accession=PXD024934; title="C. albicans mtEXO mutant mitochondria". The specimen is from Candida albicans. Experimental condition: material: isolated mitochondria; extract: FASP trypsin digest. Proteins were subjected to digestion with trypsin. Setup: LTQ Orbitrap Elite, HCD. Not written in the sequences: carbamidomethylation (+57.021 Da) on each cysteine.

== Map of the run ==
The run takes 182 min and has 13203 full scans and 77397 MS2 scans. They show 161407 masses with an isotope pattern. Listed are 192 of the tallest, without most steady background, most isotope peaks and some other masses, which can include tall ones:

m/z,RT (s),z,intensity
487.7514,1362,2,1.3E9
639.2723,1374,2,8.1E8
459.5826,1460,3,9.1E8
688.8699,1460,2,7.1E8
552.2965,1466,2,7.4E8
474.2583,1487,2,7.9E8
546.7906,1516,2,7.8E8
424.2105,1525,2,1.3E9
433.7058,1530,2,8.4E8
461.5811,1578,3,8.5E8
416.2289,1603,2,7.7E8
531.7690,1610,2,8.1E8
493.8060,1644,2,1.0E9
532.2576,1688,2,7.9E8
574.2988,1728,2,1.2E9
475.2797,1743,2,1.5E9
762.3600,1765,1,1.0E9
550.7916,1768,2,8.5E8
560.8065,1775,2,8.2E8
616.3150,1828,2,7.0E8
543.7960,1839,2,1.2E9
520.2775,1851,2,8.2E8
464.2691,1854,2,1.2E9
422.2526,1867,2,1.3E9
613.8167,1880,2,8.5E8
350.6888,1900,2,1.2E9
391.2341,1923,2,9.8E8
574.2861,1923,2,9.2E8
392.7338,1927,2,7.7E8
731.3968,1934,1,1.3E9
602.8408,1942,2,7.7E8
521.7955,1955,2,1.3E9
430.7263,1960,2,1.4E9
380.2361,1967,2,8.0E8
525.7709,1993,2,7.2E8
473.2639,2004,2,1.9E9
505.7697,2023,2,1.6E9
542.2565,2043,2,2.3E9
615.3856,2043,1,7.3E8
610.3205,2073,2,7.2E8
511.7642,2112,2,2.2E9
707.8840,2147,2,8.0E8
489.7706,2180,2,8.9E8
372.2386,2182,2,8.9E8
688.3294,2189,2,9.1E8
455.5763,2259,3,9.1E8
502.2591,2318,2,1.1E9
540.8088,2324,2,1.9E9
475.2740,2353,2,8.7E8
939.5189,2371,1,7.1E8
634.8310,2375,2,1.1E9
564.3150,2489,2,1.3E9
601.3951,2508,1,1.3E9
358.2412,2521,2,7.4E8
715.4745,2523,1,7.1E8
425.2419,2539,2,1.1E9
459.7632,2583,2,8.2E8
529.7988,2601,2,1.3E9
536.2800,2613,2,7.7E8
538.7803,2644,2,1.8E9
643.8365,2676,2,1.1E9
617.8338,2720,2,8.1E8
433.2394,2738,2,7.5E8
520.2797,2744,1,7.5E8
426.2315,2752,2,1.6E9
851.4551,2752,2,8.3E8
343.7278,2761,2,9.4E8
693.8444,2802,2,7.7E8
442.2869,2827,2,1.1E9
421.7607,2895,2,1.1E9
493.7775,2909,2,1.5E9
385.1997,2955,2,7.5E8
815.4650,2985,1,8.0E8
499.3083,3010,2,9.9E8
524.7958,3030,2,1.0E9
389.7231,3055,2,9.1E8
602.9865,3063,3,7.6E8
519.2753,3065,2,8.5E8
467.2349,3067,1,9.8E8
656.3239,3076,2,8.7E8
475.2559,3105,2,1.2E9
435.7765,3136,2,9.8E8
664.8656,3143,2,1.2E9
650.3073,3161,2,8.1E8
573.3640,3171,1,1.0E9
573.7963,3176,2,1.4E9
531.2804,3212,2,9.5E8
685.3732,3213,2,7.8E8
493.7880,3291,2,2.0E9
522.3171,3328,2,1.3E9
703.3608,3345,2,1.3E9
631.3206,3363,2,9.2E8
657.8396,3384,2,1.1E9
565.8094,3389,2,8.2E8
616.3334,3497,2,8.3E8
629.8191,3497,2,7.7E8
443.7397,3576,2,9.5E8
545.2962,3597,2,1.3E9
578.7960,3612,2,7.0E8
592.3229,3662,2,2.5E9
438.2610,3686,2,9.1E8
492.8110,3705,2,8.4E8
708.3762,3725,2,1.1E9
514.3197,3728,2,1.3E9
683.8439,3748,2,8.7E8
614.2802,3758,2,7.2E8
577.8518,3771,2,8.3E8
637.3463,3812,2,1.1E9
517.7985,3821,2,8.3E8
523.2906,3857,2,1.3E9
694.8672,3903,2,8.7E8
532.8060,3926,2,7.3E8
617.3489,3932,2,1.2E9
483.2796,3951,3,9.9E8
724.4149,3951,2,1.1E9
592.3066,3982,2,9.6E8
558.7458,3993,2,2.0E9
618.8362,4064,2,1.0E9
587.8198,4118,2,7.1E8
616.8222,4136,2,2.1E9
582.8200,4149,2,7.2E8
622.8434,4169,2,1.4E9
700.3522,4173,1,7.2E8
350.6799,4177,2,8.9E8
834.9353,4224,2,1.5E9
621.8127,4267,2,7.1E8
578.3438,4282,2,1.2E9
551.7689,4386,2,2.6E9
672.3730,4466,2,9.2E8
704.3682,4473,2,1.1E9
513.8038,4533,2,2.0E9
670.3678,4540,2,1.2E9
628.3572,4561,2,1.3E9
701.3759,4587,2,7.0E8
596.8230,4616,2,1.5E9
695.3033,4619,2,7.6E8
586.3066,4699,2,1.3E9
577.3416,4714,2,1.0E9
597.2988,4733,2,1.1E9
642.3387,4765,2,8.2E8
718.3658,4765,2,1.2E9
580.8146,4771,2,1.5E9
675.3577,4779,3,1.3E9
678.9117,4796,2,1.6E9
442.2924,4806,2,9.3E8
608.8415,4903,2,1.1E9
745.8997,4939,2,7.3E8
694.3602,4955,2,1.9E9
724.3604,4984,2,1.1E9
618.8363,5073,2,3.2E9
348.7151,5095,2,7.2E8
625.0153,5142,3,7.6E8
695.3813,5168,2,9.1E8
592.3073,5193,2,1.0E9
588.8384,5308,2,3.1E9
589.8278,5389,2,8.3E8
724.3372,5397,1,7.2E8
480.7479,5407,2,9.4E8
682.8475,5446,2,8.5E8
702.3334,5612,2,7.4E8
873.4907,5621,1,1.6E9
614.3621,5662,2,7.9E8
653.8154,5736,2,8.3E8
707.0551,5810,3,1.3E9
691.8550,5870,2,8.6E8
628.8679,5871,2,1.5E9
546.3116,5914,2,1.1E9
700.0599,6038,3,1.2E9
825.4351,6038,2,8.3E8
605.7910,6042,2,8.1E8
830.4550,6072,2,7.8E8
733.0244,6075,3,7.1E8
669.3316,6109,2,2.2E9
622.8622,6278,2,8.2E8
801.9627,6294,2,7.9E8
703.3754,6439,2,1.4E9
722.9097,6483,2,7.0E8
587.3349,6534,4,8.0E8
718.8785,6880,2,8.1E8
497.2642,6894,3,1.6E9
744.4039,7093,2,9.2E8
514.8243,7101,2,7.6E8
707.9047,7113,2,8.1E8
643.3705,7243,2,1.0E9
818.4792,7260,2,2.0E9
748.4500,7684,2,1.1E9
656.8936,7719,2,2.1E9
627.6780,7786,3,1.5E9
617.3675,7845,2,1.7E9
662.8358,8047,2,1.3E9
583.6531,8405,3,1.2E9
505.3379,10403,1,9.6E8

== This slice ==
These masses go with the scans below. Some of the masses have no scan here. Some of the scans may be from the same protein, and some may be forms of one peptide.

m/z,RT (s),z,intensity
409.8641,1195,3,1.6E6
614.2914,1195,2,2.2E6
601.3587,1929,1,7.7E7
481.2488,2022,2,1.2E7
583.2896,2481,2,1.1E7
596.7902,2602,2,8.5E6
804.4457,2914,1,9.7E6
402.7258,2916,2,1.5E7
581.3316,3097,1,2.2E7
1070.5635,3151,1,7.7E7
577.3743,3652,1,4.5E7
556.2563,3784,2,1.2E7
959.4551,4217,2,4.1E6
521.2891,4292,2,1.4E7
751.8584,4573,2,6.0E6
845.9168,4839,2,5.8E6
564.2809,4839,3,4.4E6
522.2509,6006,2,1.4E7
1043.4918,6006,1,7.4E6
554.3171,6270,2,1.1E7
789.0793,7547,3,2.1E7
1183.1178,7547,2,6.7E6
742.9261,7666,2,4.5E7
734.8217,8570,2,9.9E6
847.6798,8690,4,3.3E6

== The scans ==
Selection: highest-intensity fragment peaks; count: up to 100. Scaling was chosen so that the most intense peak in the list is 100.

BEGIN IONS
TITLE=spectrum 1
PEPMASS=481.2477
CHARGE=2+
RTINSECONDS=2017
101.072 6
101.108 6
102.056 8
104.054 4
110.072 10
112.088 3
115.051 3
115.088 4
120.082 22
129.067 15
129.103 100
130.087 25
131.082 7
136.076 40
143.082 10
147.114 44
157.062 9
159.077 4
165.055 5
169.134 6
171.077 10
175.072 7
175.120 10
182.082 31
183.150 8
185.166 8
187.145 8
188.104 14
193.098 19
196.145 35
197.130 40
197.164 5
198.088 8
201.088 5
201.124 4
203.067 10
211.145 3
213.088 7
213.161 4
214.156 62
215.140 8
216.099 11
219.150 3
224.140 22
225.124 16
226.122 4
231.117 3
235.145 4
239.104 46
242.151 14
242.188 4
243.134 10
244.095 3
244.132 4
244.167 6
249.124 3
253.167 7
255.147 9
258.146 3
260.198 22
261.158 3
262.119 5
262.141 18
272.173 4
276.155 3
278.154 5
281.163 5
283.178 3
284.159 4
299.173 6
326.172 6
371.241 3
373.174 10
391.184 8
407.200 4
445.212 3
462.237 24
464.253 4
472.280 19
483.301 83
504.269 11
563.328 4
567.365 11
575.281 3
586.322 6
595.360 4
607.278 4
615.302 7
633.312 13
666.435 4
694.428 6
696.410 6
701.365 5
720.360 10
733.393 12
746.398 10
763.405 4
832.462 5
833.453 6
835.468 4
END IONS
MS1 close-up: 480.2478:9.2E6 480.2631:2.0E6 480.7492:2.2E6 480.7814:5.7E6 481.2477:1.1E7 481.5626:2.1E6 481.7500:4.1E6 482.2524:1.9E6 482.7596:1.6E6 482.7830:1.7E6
Interpretation: NTIEIEDK 0.99
From: Cation-transporting ATPase (CAALFM_C202490CA, A0A1D8PGL4)
Explained peaks: immonium K = 101.108; immonium E = 102.056; y1-H2O = 129.103; y1-NH3 = 130.087; y1 = 147.114; a2 = 188.104; b2-H2O = 198.088; b2 = 216.099; y2-H2O = 244.132; y2 = 262.141; y3-H2O = 373.174; y3 = 391.184; y4 = 504.269; y5-H2O = 615.302; y5 = 633.312; y6 = 746.398

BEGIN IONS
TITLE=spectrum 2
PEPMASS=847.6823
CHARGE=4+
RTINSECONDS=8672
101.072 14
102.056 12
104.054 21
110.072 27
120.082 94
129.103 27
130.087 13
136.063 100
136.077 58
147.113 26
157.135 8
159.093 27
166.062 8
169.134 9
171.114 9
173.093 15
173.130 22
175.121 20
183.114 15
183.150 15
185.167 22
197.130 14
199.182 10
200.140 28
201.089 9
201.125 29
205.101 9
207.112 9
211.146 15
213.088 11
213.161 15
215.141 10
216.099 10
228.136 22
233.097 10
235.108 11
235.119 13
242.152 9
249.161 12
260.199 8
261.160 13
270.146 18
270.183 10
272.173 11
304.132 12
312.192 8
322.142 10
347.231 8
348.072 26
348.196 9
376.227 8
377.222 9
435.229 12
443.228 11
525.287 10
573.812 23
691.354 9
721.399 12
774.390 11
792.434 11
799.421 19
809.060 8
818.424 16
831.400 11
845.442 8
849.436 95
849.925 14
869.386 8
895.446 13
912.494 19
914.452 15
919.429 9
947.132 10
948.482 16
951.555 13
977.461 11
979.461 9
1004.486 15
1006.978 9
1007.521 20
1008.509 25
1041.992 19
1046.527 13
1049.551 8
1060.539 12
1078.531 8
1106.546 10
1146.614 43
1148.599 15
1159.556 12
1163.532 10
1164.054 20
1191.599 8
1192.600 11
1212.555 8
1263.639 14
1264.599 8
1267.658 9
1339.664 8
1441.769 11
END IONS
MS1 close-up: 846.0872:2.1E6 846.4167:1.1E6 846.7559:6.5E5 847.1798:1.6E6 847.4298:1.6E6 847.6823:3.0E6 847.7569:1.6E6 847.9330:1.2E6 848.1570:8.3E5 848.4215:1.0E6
Interpretation: LSSFLVGTDDQFDFEKDPVVPHIQSFVYR selected as M+2 0.90
From: Cation-transporting ATPase (CAALFM_C202490CA, A0A1D8PGL4)
Explained peaks: immonium Q = 101.072; immonium E = 102.056; immonium H = 110.072; immonium F = 120.082; immonium Y = 136.077; a2 = 173.130; y1 = 175.121; b2-H2O = 183.114; b2 = 201.125; b3-H2O = 270.146; internal LVG = 270.183; internal SSF-H2O = 304.132; internal SSF = 322.142; internal SFL = 348.196; b4 = 435.229; y8 2+ = 525.287; y9 2+ = 573.812; y12 2+ = 721.399; y6 = 799.421; y7 = 912.494; y8 = 1049.551; y9 = 1146.614; y12 = 1441.769

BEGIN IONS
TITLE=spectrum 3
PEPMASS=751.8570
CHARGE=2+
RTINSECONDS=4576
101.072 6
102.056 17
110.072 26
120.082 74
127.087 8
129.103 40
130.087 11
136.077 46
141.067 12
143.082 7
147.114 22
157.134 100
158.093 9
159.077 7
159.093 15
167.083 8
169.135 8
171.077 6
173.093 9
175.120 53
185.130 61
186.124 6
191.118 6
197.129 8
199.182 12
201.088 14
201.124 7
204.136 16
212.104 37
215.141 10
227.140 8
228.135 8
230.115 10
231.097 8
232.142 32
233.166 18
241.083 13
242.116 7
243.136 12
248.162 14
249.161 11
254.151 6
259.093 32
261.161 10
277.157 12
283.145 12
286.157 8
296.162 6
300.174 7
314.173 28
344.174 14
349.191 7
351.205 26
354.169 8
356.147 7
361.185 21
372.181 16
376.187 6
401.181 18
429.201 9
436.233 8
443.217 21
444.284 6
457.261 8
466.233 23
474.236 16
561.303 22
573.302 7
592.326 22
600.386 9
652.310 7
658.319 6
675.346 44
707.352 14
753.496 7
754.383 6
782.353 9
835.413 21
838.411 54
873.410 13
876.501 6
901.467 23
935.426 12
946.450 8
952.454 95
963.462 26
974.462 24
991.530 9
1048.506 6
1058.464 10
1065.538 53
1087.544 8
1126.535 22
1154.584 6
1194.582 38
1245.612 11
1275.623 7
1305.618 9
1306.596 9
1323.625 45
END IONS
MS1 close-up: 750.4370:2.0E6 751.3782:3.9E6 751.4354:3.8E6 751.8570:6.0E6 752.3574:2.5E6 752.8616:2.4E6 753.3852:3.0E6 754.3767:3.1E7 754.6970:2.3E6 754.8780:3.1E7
Interpretation: GTAFYQQDGVNFR 0.99
From: Cation-transporting ATPase (CAALFM_C202490CA, A0A1D8PGL4)
Explained peaks: immonium Q = 101.072; immonium F = 120.082; immonium Y = 136.077; b2-H2O = 141.067; y1-NH3 = 158.093; b2 = 159.077; y1 = 175.120; b3-H2O = 212.104; b3 = 230.115; y3 = 436.233; y5 = 592.326; y6 = 707.352; y7 = 835.413; y8-NH3 = 946.450; y8 = 963.462; y9 = 1126.535

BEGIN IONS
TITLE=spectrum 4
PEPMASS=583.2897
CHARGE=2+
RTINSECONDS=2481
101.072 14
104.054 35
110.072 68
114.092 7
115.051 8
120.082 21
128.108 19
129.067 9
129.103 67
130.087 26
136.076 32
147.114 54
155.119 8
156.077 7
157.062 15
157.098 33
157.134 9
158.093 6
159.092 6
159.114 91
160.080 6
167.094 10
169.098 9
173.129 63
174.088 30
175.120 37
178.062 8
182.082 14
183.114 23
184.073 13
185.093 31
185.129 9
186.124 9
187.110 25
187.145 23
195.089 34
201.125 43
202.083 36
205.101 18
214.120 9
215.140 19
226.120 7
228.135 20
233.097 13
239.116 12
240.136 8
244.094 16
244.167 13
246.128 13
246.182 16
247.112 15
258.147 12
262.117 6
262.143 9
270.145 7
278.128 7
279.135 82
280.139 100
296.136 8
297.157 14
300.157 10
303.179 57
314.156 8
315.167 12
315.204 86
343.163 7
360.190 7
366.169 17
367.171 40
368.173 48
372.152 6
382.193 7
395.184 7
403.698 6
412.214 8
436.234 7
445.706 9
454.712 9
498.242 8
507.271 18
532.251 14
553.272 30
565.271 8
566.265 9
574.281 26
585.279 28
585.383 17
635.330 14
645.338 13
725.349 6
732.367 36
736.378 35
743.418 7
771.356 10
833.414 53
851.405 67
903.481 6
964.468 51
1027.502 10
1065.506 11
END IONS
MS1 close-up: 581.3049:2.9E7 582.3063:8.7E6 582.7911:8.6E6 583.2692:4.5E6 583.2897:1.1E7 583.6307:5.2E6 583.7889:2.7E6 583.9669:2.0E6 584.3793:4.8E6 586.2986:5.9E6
Interpretation: NSIDTQANFR 0.90
From: Cation-transporting ATPase (CAALFM_C202490CA, A0A1D8PGL4)
Explained peaks: immonium Q = 101.072; immonium F = 120.082; y1-NH3 = 158.093; a2 = 174.088; y1 = 175.120; b2-H2O = 184.073; b2 = 202.083; b3-H2O = 297.157; b3 = 315.167; y3 = 436.234; y4 = 507.271; precursor-H2O 2+ = 574.281; y5 = 635.330; y6 = 736.378; y7 = 851.405

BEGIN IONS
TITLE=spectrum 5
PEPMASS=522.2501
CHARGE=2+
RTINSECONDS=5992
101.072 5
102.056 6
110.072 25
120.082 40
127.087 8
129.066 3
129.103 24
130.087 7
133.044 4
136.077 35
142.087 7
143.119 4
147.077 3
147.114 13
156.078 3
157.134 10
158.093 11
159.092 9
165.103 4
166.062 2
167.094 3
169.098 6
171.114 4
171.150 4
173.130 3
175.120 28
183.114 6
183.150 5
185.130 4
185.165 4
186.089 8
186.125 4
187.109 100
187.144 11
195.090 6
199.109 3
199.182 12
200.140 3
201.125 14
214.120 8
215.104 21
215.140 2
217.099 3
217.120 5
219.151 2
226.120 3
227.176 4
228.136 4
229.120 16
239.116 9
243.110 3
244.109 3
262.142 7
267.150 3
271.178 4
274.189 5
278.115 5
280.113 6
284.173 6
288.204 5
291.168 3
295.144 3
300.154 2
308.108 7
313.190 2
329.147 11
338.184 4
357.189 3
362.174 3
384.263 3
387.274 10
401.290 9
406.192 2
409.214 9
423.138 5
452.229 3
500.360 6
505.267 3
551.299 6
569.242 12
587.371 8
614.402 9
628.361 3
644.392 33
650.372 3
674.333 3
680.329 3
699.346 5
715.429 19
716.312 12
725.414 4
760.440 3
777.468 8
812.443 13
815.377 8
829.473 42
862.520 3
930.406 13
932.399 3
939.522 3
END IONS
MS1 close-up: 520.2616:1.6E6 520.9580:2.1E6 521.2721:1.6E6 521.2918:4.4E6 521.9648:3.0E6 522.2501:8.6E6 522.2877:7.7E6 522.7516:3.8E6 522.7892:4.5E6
Interpretation: IDVFCFDK 0.99
From: Cation-transporting ATPase (CAALFM_C202490CA, A0A1D8PGL4)
Explained peaks: immonium F = 120.082; y1-H2O = 129.103; y1-NH3 = 130.087; immonium C(cam) = 133.044; y1 = 147.114; a2 = 201.125; b2 = 229.120; y2 = 262.142; y3 = 409.214; y4 = 569.242; y5 = 716.312; y6 = 815.377; y7 = 930.406
Apparently also in the isolation window: DVNAGWLIR, charge 2, m/z 522.29; its peaks: y1 = 175.120; b2 = 215.104; y2 = 288.204; b3 = 329.147; y3 = 401.290; y4 = 587.371; y5 = 644.392; y6 = 715.429; y7 = 829.473

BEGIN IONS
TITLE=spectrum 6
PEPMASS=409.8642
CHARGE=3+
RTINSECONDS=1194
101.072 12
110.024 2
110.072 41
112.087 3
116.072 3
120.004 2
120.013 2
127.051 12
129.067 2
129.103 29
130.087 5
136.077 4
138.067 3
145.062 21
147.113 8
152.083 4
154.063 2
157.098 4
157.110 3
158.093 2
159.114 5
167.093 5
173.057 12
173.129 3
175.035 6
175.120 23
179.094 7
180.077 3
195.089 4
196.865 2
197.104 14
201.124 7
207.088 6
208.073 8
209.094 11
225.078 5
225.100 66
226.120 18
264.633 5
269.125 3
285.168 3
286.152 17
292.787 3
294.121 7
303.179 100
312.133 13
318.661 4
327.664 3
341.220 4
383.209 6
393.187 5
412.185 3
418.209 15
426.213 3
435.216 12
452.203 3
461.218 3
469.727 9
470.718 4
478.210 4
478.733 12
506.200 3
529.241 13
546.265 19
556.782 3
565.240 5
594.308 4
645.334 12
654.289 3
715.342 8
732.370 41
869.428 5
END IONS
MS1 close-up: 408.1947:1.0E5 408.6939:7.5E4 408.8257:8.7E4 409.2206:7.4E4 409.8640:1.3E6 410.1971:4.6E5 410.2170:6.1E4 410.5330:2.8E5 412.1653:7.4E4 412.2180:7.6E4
Interpretation: DGVSHSVQDQR 0.99
From: Cation-transporting ATPase (CAALFM_C202490CA, A0A1D8PGL4)
Explained peaks: immonium Q = 101.072; immonium H = 110.072; immonium R-NH3 = 112.087; internal GV-CO = 129.103; a2 = 145.062; internal GV = 157.098; y1-H2O = 157.110; y1-NH3 = 158.093; b2 = 173.057; y1 = 175.120; internal SH-CO = 197.104; internal SH-H2O = 207.088; internal SH = 225.100; y4-H2O 2+ = 264.633; y2-H2O = 285.168; y2-NH3 = 286.152; internal SHS-H2O = 294.121; y2 = 303.179; internal SHS = 312.133; y3 = 418.209; y7-H2O 2+ = 426.213; y7 2+ = 435.216; y8-H2O 2+ = 469.727; b5-H2O = 478.210; y8 2+ = 478.733; y4-NH3 = 529.241; y4 = 546.265; y10 2+ = 556.782; b6-H2O = 565.240; y5 = 645.334; y6-NH3 = 715.342; y6 = 732.370; y7 = 869.428

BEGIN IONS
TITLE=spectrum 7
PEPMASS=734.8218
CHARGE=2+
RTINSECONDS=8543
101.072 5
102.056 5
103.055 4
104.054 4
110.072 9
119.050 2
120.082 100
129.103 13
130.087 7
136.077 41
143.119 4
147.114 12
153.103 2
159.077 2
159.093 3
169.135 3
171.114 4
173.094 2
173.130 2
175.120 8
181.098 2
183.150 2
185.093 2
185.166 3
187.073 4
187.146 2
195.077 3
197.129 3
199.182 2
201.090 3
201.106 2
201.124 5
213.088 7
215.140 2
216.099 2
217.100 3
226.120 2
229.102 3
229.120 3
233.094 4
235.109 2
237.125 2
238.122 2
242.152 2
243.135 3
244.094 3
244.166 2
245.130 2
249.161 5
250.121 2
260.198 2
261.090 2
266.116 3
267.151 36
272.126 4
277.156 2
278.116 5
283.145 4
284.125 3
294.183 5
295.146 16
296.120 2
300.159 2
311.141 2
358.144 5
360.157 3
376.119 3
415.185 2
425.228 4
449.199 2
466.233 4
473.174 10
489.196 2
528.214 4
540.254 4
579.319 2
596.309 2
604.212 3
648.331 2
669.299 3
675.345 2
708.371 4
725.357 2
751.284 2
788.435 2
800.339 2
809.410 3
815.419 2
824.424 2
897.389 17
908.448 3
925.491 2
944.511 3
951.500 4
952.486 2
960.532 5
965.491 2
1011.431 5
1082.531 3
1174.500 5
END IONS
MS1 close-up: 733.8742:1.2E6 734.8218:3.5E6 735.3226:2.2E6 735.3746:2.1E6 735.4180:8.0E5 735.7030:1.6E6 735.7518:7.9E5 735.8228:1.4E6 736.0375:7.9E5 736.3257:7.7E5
Interpretation: FFYNPMEDMFK 0.99
From: Cation-transporting ATPase (CAALFM_C202490CA, A0A1D8PGL4)
Explained peaks: immonium E = 102.056; immonium M = 104.054; immonium F = 120.082; y1-H2O = 129.103; y1-NH3 = 130.087; immonium Y = 136.077; y1 = 147.114; internal PM-CO = 201.106; internal PM = 229.102; internal YN-CO = 250.121; internal ME = 261.090; a2 = 267.151; y2-NH3 = 277.156; internal YN = 278.116; internal FY-CO = 283.145; y2 = 294.183; b2 = 295.146; internal FY = 311.141; internal PME = 358.144; internal MED = 376.119; y3 = 425.228; y7 2+ = 449.199; internal PMED = 473.174; y4 = 540.254; internal PMEDM = 604.212; b5 = 669.299; internal PMEDMF = 751.284; b6 = 800.339; y7 = 897.389; y8 = 1011.431; y9 = 1174.500

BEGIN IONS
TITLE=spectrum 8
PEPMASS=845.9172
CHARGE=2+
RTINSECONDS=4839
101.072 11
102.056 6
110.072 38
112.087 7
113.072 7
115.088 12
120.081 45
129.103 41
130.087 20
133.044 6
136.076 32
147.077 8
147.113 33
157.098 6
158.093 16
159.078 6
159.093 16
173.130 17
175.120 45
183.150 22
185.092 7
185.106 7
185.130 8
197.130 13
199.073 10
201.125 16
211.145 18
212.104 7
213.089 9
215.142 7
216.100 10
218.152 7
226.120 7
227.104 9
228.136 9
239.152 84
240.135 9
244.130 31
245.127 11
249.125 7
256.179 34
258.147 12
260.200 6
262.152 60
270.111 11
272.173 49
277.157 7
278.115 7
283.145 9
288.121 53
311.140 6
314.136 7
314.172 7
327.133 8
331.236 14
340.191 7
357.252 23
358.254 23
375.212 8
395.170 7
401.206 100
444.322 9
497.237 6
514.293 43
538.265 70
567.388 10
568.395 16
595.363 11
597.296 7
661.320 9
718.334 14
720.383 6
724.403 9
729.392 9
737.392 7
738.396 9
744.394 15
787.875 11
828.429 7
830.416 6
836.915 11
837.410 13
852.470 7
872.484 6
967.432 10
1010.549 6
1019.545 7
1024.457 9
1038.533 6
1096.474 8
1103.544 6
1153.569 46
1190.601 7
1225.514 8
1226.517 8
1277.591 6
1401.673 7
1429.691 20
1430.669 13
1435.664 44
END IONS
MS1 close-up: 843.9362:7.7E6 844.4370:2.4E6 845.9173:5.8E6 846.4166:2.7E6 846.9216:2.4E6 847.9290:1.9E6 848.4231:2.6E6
Interpretation: VRPLEEQWDFESR 0.99
From: Oxysterol-binding protein-like protein OBPalpha (OBPALPHA, Q9UW21)
Explained peaks: immonium Q = 101.072; immonium E = 102.056; immonium R-NH3 = 112.087; immonium F = 120.081; y1-NH3 = 158.093; immonium W = 159.093; y1 = 175.120; b2-NH3 = 239.152; y2-NH3 = 245.127; b2 = 256.179; y2 = 262.152; internal PLE = 340.191; y4 = 538.265; b5 = 595.363; internal PLEEQ = 597.296; y11 2+ = 718.334; b6 = 724.403; y12-NH3 2+ = 787.875; precursor-H2O 2+ = 836.915; precursor-NH3 2+ = 837.410; b7 = 852.470; y7 = 967.432; a8 = 1010.549; b8 = 1038.533; y8 = 1096.474; b9 = 1153.569; y9 = 1225.514; y9 isotope = 1226.517; b11 = 1429.691; y11 = 1435.664

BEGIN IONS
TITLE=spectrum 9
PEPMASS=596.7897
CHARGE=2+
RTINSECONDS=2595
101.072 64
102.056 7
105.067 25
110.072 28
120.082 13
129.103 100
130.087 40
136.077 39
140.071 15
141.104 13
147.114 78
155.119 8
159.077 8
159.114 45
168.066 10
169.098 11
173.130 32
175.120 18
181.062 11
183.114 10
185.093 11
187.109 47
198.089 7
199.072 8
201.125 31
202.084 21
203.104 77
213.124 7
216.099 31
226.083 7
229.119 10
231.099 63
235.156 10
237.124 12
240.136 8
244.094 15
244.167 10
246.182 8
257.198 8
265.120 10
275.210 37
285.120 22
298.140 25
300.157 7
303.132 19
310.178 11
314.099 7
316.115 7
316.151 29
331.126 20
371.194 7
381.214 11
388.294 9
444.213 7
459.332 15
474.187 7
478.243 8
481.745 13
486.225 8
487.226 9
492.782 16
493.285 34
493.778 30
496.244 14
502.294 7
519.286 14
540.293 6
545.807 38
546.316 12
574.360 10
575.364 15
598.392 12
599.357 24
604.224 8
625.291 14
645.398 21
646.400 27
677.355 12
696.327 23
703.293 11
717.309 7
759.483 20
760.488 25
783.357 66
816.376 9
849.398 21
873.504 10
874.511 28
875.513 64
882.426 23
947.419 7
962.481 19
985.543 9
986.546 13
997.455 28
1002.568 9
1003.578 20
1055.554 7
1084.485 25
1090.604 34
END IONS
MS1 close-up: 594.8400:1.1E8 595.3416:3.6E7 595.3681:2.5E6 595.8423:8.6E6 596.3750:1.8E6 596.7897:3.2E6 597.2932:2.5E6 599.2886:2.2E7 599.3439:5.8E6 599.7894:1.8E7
Interpretation: TELGDHMYVK 0.99
From: Oxysterol-binding protein-like protein OBPalpha (OBPALPHA, Q9UW21)
Explained peaks: immonium E = 102.056; immonium H = 110.072; y1-H2O = 129.103; y1-NH3 = 130.087; immonium Y = 136.077; y1 = 147.114; a2 = 203.104; b2 = 231.099; y2 = 246.182; y8 2+ = 481.745; y4 = 540.293; y5 = 677.355; y7 = 849.398; y8 = 962.481

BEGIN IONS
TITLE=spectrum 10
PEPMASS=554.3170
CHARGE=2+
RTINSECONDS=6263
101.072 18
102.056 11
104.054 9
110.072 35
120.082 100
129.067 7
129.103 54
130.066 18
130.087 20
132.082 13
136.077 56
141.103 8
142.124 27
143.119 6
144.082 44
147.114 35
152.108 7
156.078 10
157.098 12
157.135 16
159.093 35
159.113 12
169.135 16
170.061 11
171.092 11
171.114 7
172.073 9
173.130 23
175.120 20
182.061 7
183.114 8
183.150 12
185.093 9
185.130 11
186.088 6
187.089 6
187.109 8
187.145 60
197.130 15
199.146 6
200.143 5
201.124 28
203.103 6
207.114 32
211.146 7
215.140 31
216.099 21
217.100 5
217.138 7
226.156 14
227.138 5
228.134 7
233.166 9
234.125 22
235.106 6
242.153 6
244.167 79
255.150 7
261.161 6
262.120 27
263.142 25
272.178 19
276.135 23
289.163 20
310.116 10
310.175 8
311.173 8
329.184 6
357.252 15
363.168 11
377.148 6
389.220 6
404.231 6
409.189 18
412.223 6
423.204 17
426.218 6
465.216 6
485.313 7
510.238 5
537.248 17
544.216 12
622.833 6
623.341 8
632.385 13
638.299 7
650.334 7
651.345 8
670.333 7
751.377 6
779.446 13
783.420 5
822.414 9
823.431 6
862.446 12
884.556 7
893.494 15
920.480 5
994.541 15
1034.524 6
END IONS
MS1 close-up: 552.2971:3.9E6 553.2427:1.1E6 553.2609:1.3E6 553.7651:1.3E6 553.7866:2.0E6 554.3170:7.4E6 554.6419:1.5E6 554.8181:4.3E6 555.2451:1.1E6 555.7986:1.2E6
Interpretation: ITNFFQIPK 0.99
From: Oxysterol-binding protein-like protein OBPalpha (OBPALPHA, Q9UW21)
Explained peaks: immonium Q = 101.072; immonium F = 120.082; y1-H2O = 129.103; y1-NH3 = 130.087; y1 = 147.114; a2 = 187.145; b2-H2O = 197.130; b2 = 215.140; y2-H2O = 226.156; y2-NH3 = 227.138; y2 = 244.167; b3-H2O = 311.173; b3 = 329.184; y3 = 357.252; internal TNF = 363.168; internal FQI = 389.220; internal NFF = 409.189; internal FFQ = 423.204; y4 = 485.313; internal TNFF = 510.238; internal NFFQ = 537.248; y5 = 632.385; b6 = 751.377; y6 = 779.446; y7 = 893.494; y8 = 994.541

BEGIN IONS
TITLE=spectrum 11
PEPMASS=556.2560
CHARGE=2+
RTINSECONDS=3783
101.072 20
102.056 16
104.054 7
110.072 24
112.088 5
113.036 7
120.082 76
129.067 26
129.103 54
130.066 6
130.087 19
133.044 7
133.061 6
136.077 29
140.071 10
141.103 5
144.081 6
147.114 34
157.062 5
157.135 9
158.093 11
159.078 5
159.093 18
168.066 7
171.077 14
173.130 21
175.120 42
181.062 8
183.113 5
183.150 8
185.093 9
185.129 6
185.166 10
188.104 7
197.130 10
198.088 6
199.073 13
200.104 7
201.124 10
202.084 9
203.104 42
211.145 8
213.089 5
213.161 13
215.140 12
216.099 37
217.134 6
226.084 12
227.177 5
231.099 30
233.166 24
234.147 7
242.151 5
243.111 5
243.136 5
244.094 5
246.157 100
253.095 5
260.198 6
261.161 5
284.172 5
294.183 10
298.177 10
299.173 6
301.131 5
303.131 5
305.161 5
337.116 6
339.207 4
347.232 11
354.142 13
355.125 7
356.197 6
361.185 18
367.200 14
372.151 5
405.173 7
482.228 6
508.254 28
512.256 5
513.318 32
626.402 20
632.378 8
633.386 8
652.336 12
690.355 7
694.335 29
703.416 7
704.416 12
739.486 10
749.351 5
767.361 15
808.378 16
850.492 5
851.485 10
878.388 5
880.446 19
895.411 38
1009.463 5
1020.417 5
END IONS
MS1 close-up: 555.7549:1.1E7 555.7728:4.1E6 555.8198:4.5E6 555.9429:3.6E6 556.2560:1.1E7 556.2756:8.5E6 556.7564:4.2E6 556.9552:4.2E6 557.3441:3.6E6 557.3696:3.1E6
Interpretation: TNSNWFDAR selected as M+1 0.99
From: Cation-transporting ATPase (CAALFM_C202490CA, A0A1D8PGL4)
Explained peaks: immonium R-NH3 = 112.088; immonium F = 120.082; y1-NH3 = 158.093; immonium W = 159.093; y1 = 175.120; a2 = 188.104; b2-H2O = 198.088; b2-NH3 = 199.073; b2 = 216.099; y2 = 246.157; b3 = 303.131; y3 = 361.185; y4 = 508.254; y5 = 694.335; y6 = 808.378; y7-NH3 = 878.388; y7 = 895.411; y8 = 1009.463

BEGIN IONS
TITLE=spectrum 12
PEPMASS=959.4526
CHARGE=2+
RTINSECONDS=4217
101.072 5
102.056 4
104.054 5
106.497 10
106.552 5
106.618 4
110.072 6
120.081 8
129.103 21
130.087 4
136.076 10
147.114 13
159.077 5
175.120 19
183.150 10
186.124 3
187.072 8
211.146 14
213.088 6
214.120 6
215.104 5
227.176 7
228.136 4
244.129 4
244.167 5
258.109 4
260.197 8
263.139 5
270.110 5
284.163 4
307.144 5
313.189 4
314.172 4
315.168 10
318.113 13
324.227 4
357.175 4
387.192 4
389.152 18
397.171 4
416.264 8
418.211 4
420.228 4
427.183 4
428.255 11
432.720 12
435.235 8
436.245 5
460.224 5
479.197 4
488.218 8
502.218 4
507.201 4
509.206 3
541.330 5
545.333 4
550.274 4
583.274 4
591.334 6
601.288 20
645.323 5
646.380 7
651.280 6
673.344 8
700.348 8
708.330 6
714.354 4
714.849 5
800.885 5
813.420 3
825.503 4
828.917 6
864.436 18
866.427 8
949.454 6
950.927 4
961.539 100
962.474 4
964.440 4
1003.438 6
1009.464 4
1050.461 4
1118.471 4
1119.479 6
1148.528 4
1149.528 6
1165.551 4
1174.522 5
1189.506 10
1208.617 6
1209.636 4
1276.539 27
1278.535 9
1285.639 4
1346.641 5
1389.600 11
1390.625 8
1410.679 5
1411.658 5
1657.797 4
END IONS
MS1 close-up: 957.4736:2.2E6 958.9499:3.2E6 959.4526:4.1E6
Interpretation: ETSPLLSADENDNDLQR selected as M+1 0.90
From: Cation-transporting ATPase (CAALFM_C202490CA, A0A1D8PGL4)
Explained peaks: immonium Q = 101.072; a1 = 102.056; y1 = 175.120; b2-H2O = 213.088; b4-H2O = 397.171; y3 = 416.264; y8 2+ = 502.218; y5 = 645.323; y8 = 1003.438; y9 = 1118.471; y9 isotope = 1119.479; y10 = 1189.506; y11 = 1276.539; y12 = 1389.600

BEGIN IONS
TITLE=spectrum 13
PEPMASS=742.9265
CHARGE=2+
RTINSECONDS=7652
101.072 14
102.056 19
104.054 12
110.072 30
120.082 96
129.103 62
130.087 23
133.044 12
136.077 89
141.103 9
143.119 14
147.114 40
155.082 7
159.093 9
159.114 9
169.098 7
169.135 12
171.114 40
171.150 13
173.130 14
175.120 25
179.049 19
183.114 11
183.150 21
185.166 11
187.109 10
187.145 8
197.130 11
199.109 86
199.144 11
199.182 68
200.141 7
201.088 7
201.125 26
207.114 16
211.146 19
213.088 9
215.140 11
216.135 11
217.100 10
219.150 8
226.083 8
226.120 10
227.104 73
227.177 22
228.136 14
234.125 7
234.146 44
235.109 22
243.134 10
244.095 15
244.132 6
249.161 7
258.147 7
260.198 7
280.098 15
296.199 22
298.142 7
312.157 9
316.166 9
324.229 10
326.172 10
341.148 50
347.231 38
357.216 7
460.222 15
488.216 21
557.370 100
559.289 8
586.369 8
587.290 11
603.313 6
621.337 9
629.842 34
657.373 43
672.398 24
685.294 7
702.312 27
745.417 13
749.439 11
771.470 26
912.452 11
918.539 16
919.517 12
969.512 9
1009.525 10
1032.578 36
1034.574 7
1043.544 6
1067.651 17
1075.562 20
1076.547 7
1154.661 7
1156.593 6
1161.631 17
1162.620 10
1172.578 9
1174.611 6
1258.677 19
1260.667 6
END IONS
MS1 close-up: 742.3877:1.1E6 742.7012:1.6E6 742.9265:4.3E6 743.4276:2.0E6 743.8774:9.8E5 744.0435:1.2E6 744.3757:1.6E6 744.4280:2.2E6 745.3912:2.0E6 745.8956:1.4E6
Interpretation: LLPENFVDPILSK 0.99
From: Cation-transporting ATPase (CAALFM_C202490CA, A0A1D8PGL4)
Explained peaks: immonium E = 102.056; immonium F = 120.082; y1-H2O = 129.103; y1-NH3 = 130.087; y1 = 147.114; a2 = 199.182; y2-H2O = 216.135; b2 = 227.177; y2 = 234.146; internal VDP = 312.157; b3 = 324.229; internal DPI = 326.172; internal PEN = 341.148; y3 = 347.231; internal PENF = 488.216; y5 = 557.370; internal PENFV = 587.290; y11 2+ = 629.842; y6 = 672.398; internal PENFVD = 702.312; y7 = 771.470; y8 = 918.539; y9 = 1032.578; y10 = 1161.631; y11 = 1258.677

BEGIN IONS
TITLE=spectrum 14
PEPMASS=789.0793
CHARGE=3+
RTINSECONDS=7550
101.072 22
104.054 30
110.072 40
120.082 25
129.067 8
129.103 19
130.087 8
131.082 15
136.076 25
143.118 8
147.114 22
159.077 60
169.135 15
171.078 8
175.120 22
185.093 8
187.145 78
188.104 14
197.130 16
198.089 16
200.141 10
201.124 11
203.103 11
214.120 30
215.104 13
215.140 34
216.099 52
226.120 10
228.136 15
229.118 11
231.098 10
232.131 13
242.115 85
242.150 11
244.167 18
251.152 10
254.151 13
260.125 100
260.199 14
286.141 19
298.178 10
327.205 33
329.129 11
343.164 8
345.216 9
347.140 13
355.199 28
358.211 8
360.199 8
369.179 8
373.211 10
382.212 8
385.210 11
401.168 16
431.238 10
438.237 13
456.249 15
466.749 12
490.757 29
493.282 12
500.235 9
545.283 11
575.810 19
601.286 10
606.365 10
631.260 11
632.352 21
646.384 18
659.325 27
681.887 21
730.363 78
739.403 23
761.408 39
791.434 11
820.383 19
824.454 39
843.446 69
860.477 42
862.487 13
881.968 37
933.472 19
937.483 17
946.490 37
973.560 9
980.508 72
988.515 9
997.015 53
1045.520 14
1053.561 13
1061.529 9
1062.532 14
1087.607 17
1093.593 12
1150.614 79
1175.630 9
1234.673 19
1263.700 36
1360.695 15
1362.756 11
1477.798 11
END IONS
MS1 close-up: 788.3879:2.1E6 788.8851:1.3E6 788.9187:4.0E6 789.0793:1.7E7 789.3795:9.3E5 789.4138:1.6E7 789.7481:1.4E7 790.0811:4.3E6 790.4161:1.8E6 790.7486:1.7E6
Interpretation: TGTLTEDGLDVLGLHLANNAQGR 0.99
From: Cation-transporting ATPase (CAALFM_C202490CA, A0A1D8PGL4)
Explained peaks: immonium Q = 101.072; immonium H = 110.072; a2 = 131.082; b2 = 159.077; y1 = 175.120; internal TL-CO = 187.145; internal TL-H2O = 197.130; internal LD-CO = 201.124; internal TE-CO = 203.103; internal DV = 215.104; internal TL = 215.140; internal LD = 229.118; internal TE = 231.098; a3 = 232.131; b3-H2O = 242.115; internal LH = 251.152; b3 = 260.125; internal DGL = 286.141; a4 = 345.216; b4-H2O = 355.199; y3 = 360.199; b4 = 373.211; internal GLDV = 385.210; internal DGLD = 401.168; y4 = 431.238; b5-H2O = 456.249; y9 2+ = 490.757; y5 = 545.283; y11 2+ = 575.810; y12 2+ = 632.352; y6 = 659.325; y13 2+ = 681.887; y7 = 730.363; y14 2+ = 739.403; y16 2+ = 824.454; y8 = 843.446; y17 2+ = 881.968; y18-H2O 2+ = 937.483; y18 2+ = 946.490; y9 = 980.508; y19 2+ = 997.015; y20 2+ = 1053.561; y10 = 1093.593; y11 = 1150.614; y12 = 1263.700; y13 = 1362.756; y14 = 1477.798

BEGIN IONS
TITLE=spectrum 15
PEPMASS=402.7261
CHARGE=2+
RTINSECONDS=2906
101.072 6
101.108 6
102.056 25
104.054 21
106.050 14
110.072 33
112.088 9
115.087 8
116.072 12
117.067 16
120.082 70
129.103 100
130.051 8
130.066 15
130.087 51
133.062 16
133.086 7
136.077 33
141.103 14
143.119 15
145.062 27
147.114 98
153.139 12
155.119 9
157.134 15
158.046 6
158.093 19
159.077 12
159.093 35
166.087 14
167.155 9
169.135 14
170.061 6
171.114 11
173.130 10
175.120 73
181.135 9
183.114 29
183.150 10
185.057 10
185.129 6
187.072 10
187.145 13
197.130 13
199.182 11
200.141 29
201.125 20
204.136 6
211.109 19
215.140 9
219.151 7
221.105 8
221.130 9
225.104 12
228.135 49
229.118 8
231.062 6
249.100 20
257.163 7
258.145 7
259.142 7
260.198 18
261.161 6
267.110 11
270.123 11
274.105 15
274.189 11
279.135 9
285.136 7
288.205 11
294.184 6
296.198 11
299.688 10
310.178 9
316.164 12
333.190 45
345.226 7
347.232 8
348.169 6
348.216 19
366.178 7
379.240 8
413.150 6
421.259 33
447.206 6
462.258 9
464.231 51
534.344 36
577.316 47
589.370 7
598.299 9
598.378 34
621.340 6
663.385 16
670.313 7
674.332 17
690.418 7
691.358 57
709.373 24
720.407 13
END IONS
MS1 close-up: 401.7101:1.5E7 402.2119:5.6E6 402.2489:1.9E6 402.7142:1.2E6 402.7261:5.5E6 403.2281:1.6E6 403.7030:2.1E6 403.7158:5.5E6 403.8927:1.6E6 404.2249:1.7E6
Interpretation: INLMGTR 0.99
From: Cation-transporting ATPase (CAALFM_C202490CA, A0A1D8PGL4)
Explained peaks: immonium M = 104.054; immonium R-NH3 = 112.088; y1-NH3 = 158.093; y1 = 175.120; a2 = 200.141; b2-NH3 = 211.109; b2 = 228.135; y2-NH3 = 259.142; y3-NH3 = 316.164; y3 = 333.190; y4-NH3 = 447.206; y4 = 464.231; y5 = 577.316; y6-NH3 = 674.332; y6 = 691.358

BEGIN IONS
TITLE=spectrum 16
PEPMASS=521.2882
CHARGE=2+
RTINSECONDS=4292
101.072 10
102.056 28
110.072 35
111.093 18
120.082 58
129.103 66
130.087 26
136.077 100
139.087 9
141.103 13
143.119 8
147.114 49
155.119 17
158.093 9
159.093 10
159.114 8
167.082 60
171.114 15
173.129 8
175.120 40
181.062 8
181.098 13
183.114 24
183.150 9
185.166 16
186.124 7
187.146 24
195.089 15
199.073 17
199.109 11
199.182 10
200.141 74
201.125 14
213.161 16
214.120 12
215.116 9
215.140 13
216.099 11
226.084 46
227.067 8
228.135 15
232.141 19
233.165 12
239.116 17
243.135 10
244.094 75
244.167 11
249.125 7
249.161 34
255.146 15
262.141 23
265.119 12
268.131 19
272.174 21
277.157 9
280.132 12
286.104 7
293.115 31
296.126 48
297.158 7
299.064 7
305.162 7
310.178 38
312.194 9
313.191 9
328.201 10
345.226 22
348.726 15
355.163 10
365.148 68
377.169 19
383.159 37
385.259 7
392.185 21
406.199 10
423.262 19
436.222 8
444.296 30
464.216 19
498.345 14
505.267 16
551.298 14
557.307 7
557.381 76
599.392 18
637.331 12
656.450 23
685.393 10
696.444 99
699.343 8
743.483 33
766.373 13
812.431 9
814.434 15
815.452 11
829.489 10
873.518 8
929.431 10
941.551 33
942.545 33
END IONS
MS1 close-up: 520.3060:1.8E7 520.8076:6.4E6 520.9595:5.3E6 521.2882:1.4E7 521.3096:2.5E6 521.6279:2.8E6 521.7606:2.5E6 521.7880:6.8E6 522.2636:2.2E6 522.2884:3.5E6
Interpretation: NLEYVIYK 0.98
From: Oxysterol-binding protein-like protein OBPalpha (OBPALPHA, Q9UW21)
Explained peaks: immonium E = 102.056; y1-H2O = 129.103; y1-NH3 = 130.087; immonium Y = 136.077; y1 = 147.114; a2 = 200.141; b2 = 228.135; y2 = 310.178; y3 = 423.262; y5 = 685.393; y6 = 814.434
Apparently also in the isolation window: THVNVVVIGHVDSGK, charge 3, m/z 520.96; its peaks: b2 = 239.116; y5 = 505.267; b5 = 551.298; y7 = 699.343; y8 = 812.431

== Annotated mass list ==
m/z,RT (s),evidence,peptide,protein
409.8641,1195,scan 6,DGVSHSVQDQR,Cation-transporting ATPase (A0A1D8PGL4)
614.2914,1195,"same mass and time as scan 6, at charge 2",DGVSHSVQDQR,Cation-transporting ATPase (A0A1D8PGL4)
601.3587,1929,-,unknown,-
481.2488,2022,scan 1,NTIEIEDK,Cation-transporting ATPase (A0A1D8PGL4)
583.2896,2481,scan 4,NSIDTQANFR,Cation-transporting ATPase (A0A1D8PGL4)
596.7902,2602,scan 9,TELGDHMYVK,OBPALPHA
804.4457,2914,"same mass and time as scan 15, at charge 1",INLMGTR,Cation-transporting ATPase (A0A1D8PGL4)
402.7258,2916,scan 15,INLMGTR,Cation-transporting ATPase (A0A1D8PGL4)
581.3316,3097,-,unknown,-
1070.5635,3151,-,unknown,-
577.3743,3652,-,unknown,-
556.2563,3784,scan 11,TNSNWFDAR selected as M+1,Cation-transporting ATPase (A0A1D8PGL4)
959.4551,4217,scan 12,ETSPLLSADENDNDLQR selected as M+1,Cation-transporting ATPase (A0A1D8PGL4)
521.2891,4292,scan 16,NLEYVIYK,OBPALPHA
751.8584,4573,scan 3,GTAFYQQDGVNFR,Cation-transporting ATPase (A0A1D8PGL4)
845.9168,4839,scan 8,VRPLEEQWDFESR,OBPALPHA
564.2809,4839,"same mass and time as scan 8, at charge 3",VRPLEEQWDFESR,OBPALPHA
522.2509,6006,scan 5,IDVFCFDK,Cation-transporting ATPase (A0A1D8PGL4)
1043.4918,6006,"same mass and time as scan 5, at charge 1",IDVFCFDK,Cation-transporting ATPase (A0A1D8PGL4)
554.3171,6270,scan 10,ITNFFQIPK,OBPALPHA
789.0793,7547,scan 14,TGTLTEDGLDVLGLHLANNAQGR,Cation-transporting ATPase (A0A1D8PGL4)
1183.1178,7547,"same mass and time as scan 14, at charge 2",TGTLTEDGLDVLGLHLANNAQGR,Cation-transporting ATPase (A0A1D8PGL4)
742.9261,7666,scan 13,LLPENFVDPILSK,Cation-transporting ATPase (A0A1D8PGL4)
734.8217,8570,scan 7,FFYNPMEDMFK,Cation-transporting ATPase (A0A1D8PGL4)
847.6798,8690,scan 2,LSSFLVGTDDQFDFEKDPVVPHIQSFVYR selected as M+2,Cation-transporting ATPase (A0A1D8PGL4)

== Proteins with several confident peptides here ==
- Scans 1, 2, 3, 4, 5, 6, 7, 11, 12, 13, 14 and 15: 12 peptides of Cation-transporting ATPase (CAALFM_C202490CA, A0A1D8PGL4). These scans cover residues 77-93, 101-110, 173-185, 290-296, 328-356, 360-379, 388-398, 405-412, 549-561 and 697-727 of its 1350 residues.
- Scans 8, 9, 10 and 16: 4 peptides of Oxysterol-binding protein-like protein OBPalpha (OBPALPHA, Q9UW21). These scans cover residues 77-85, 224-233, 308-320 and 380-387 of its 429 residues.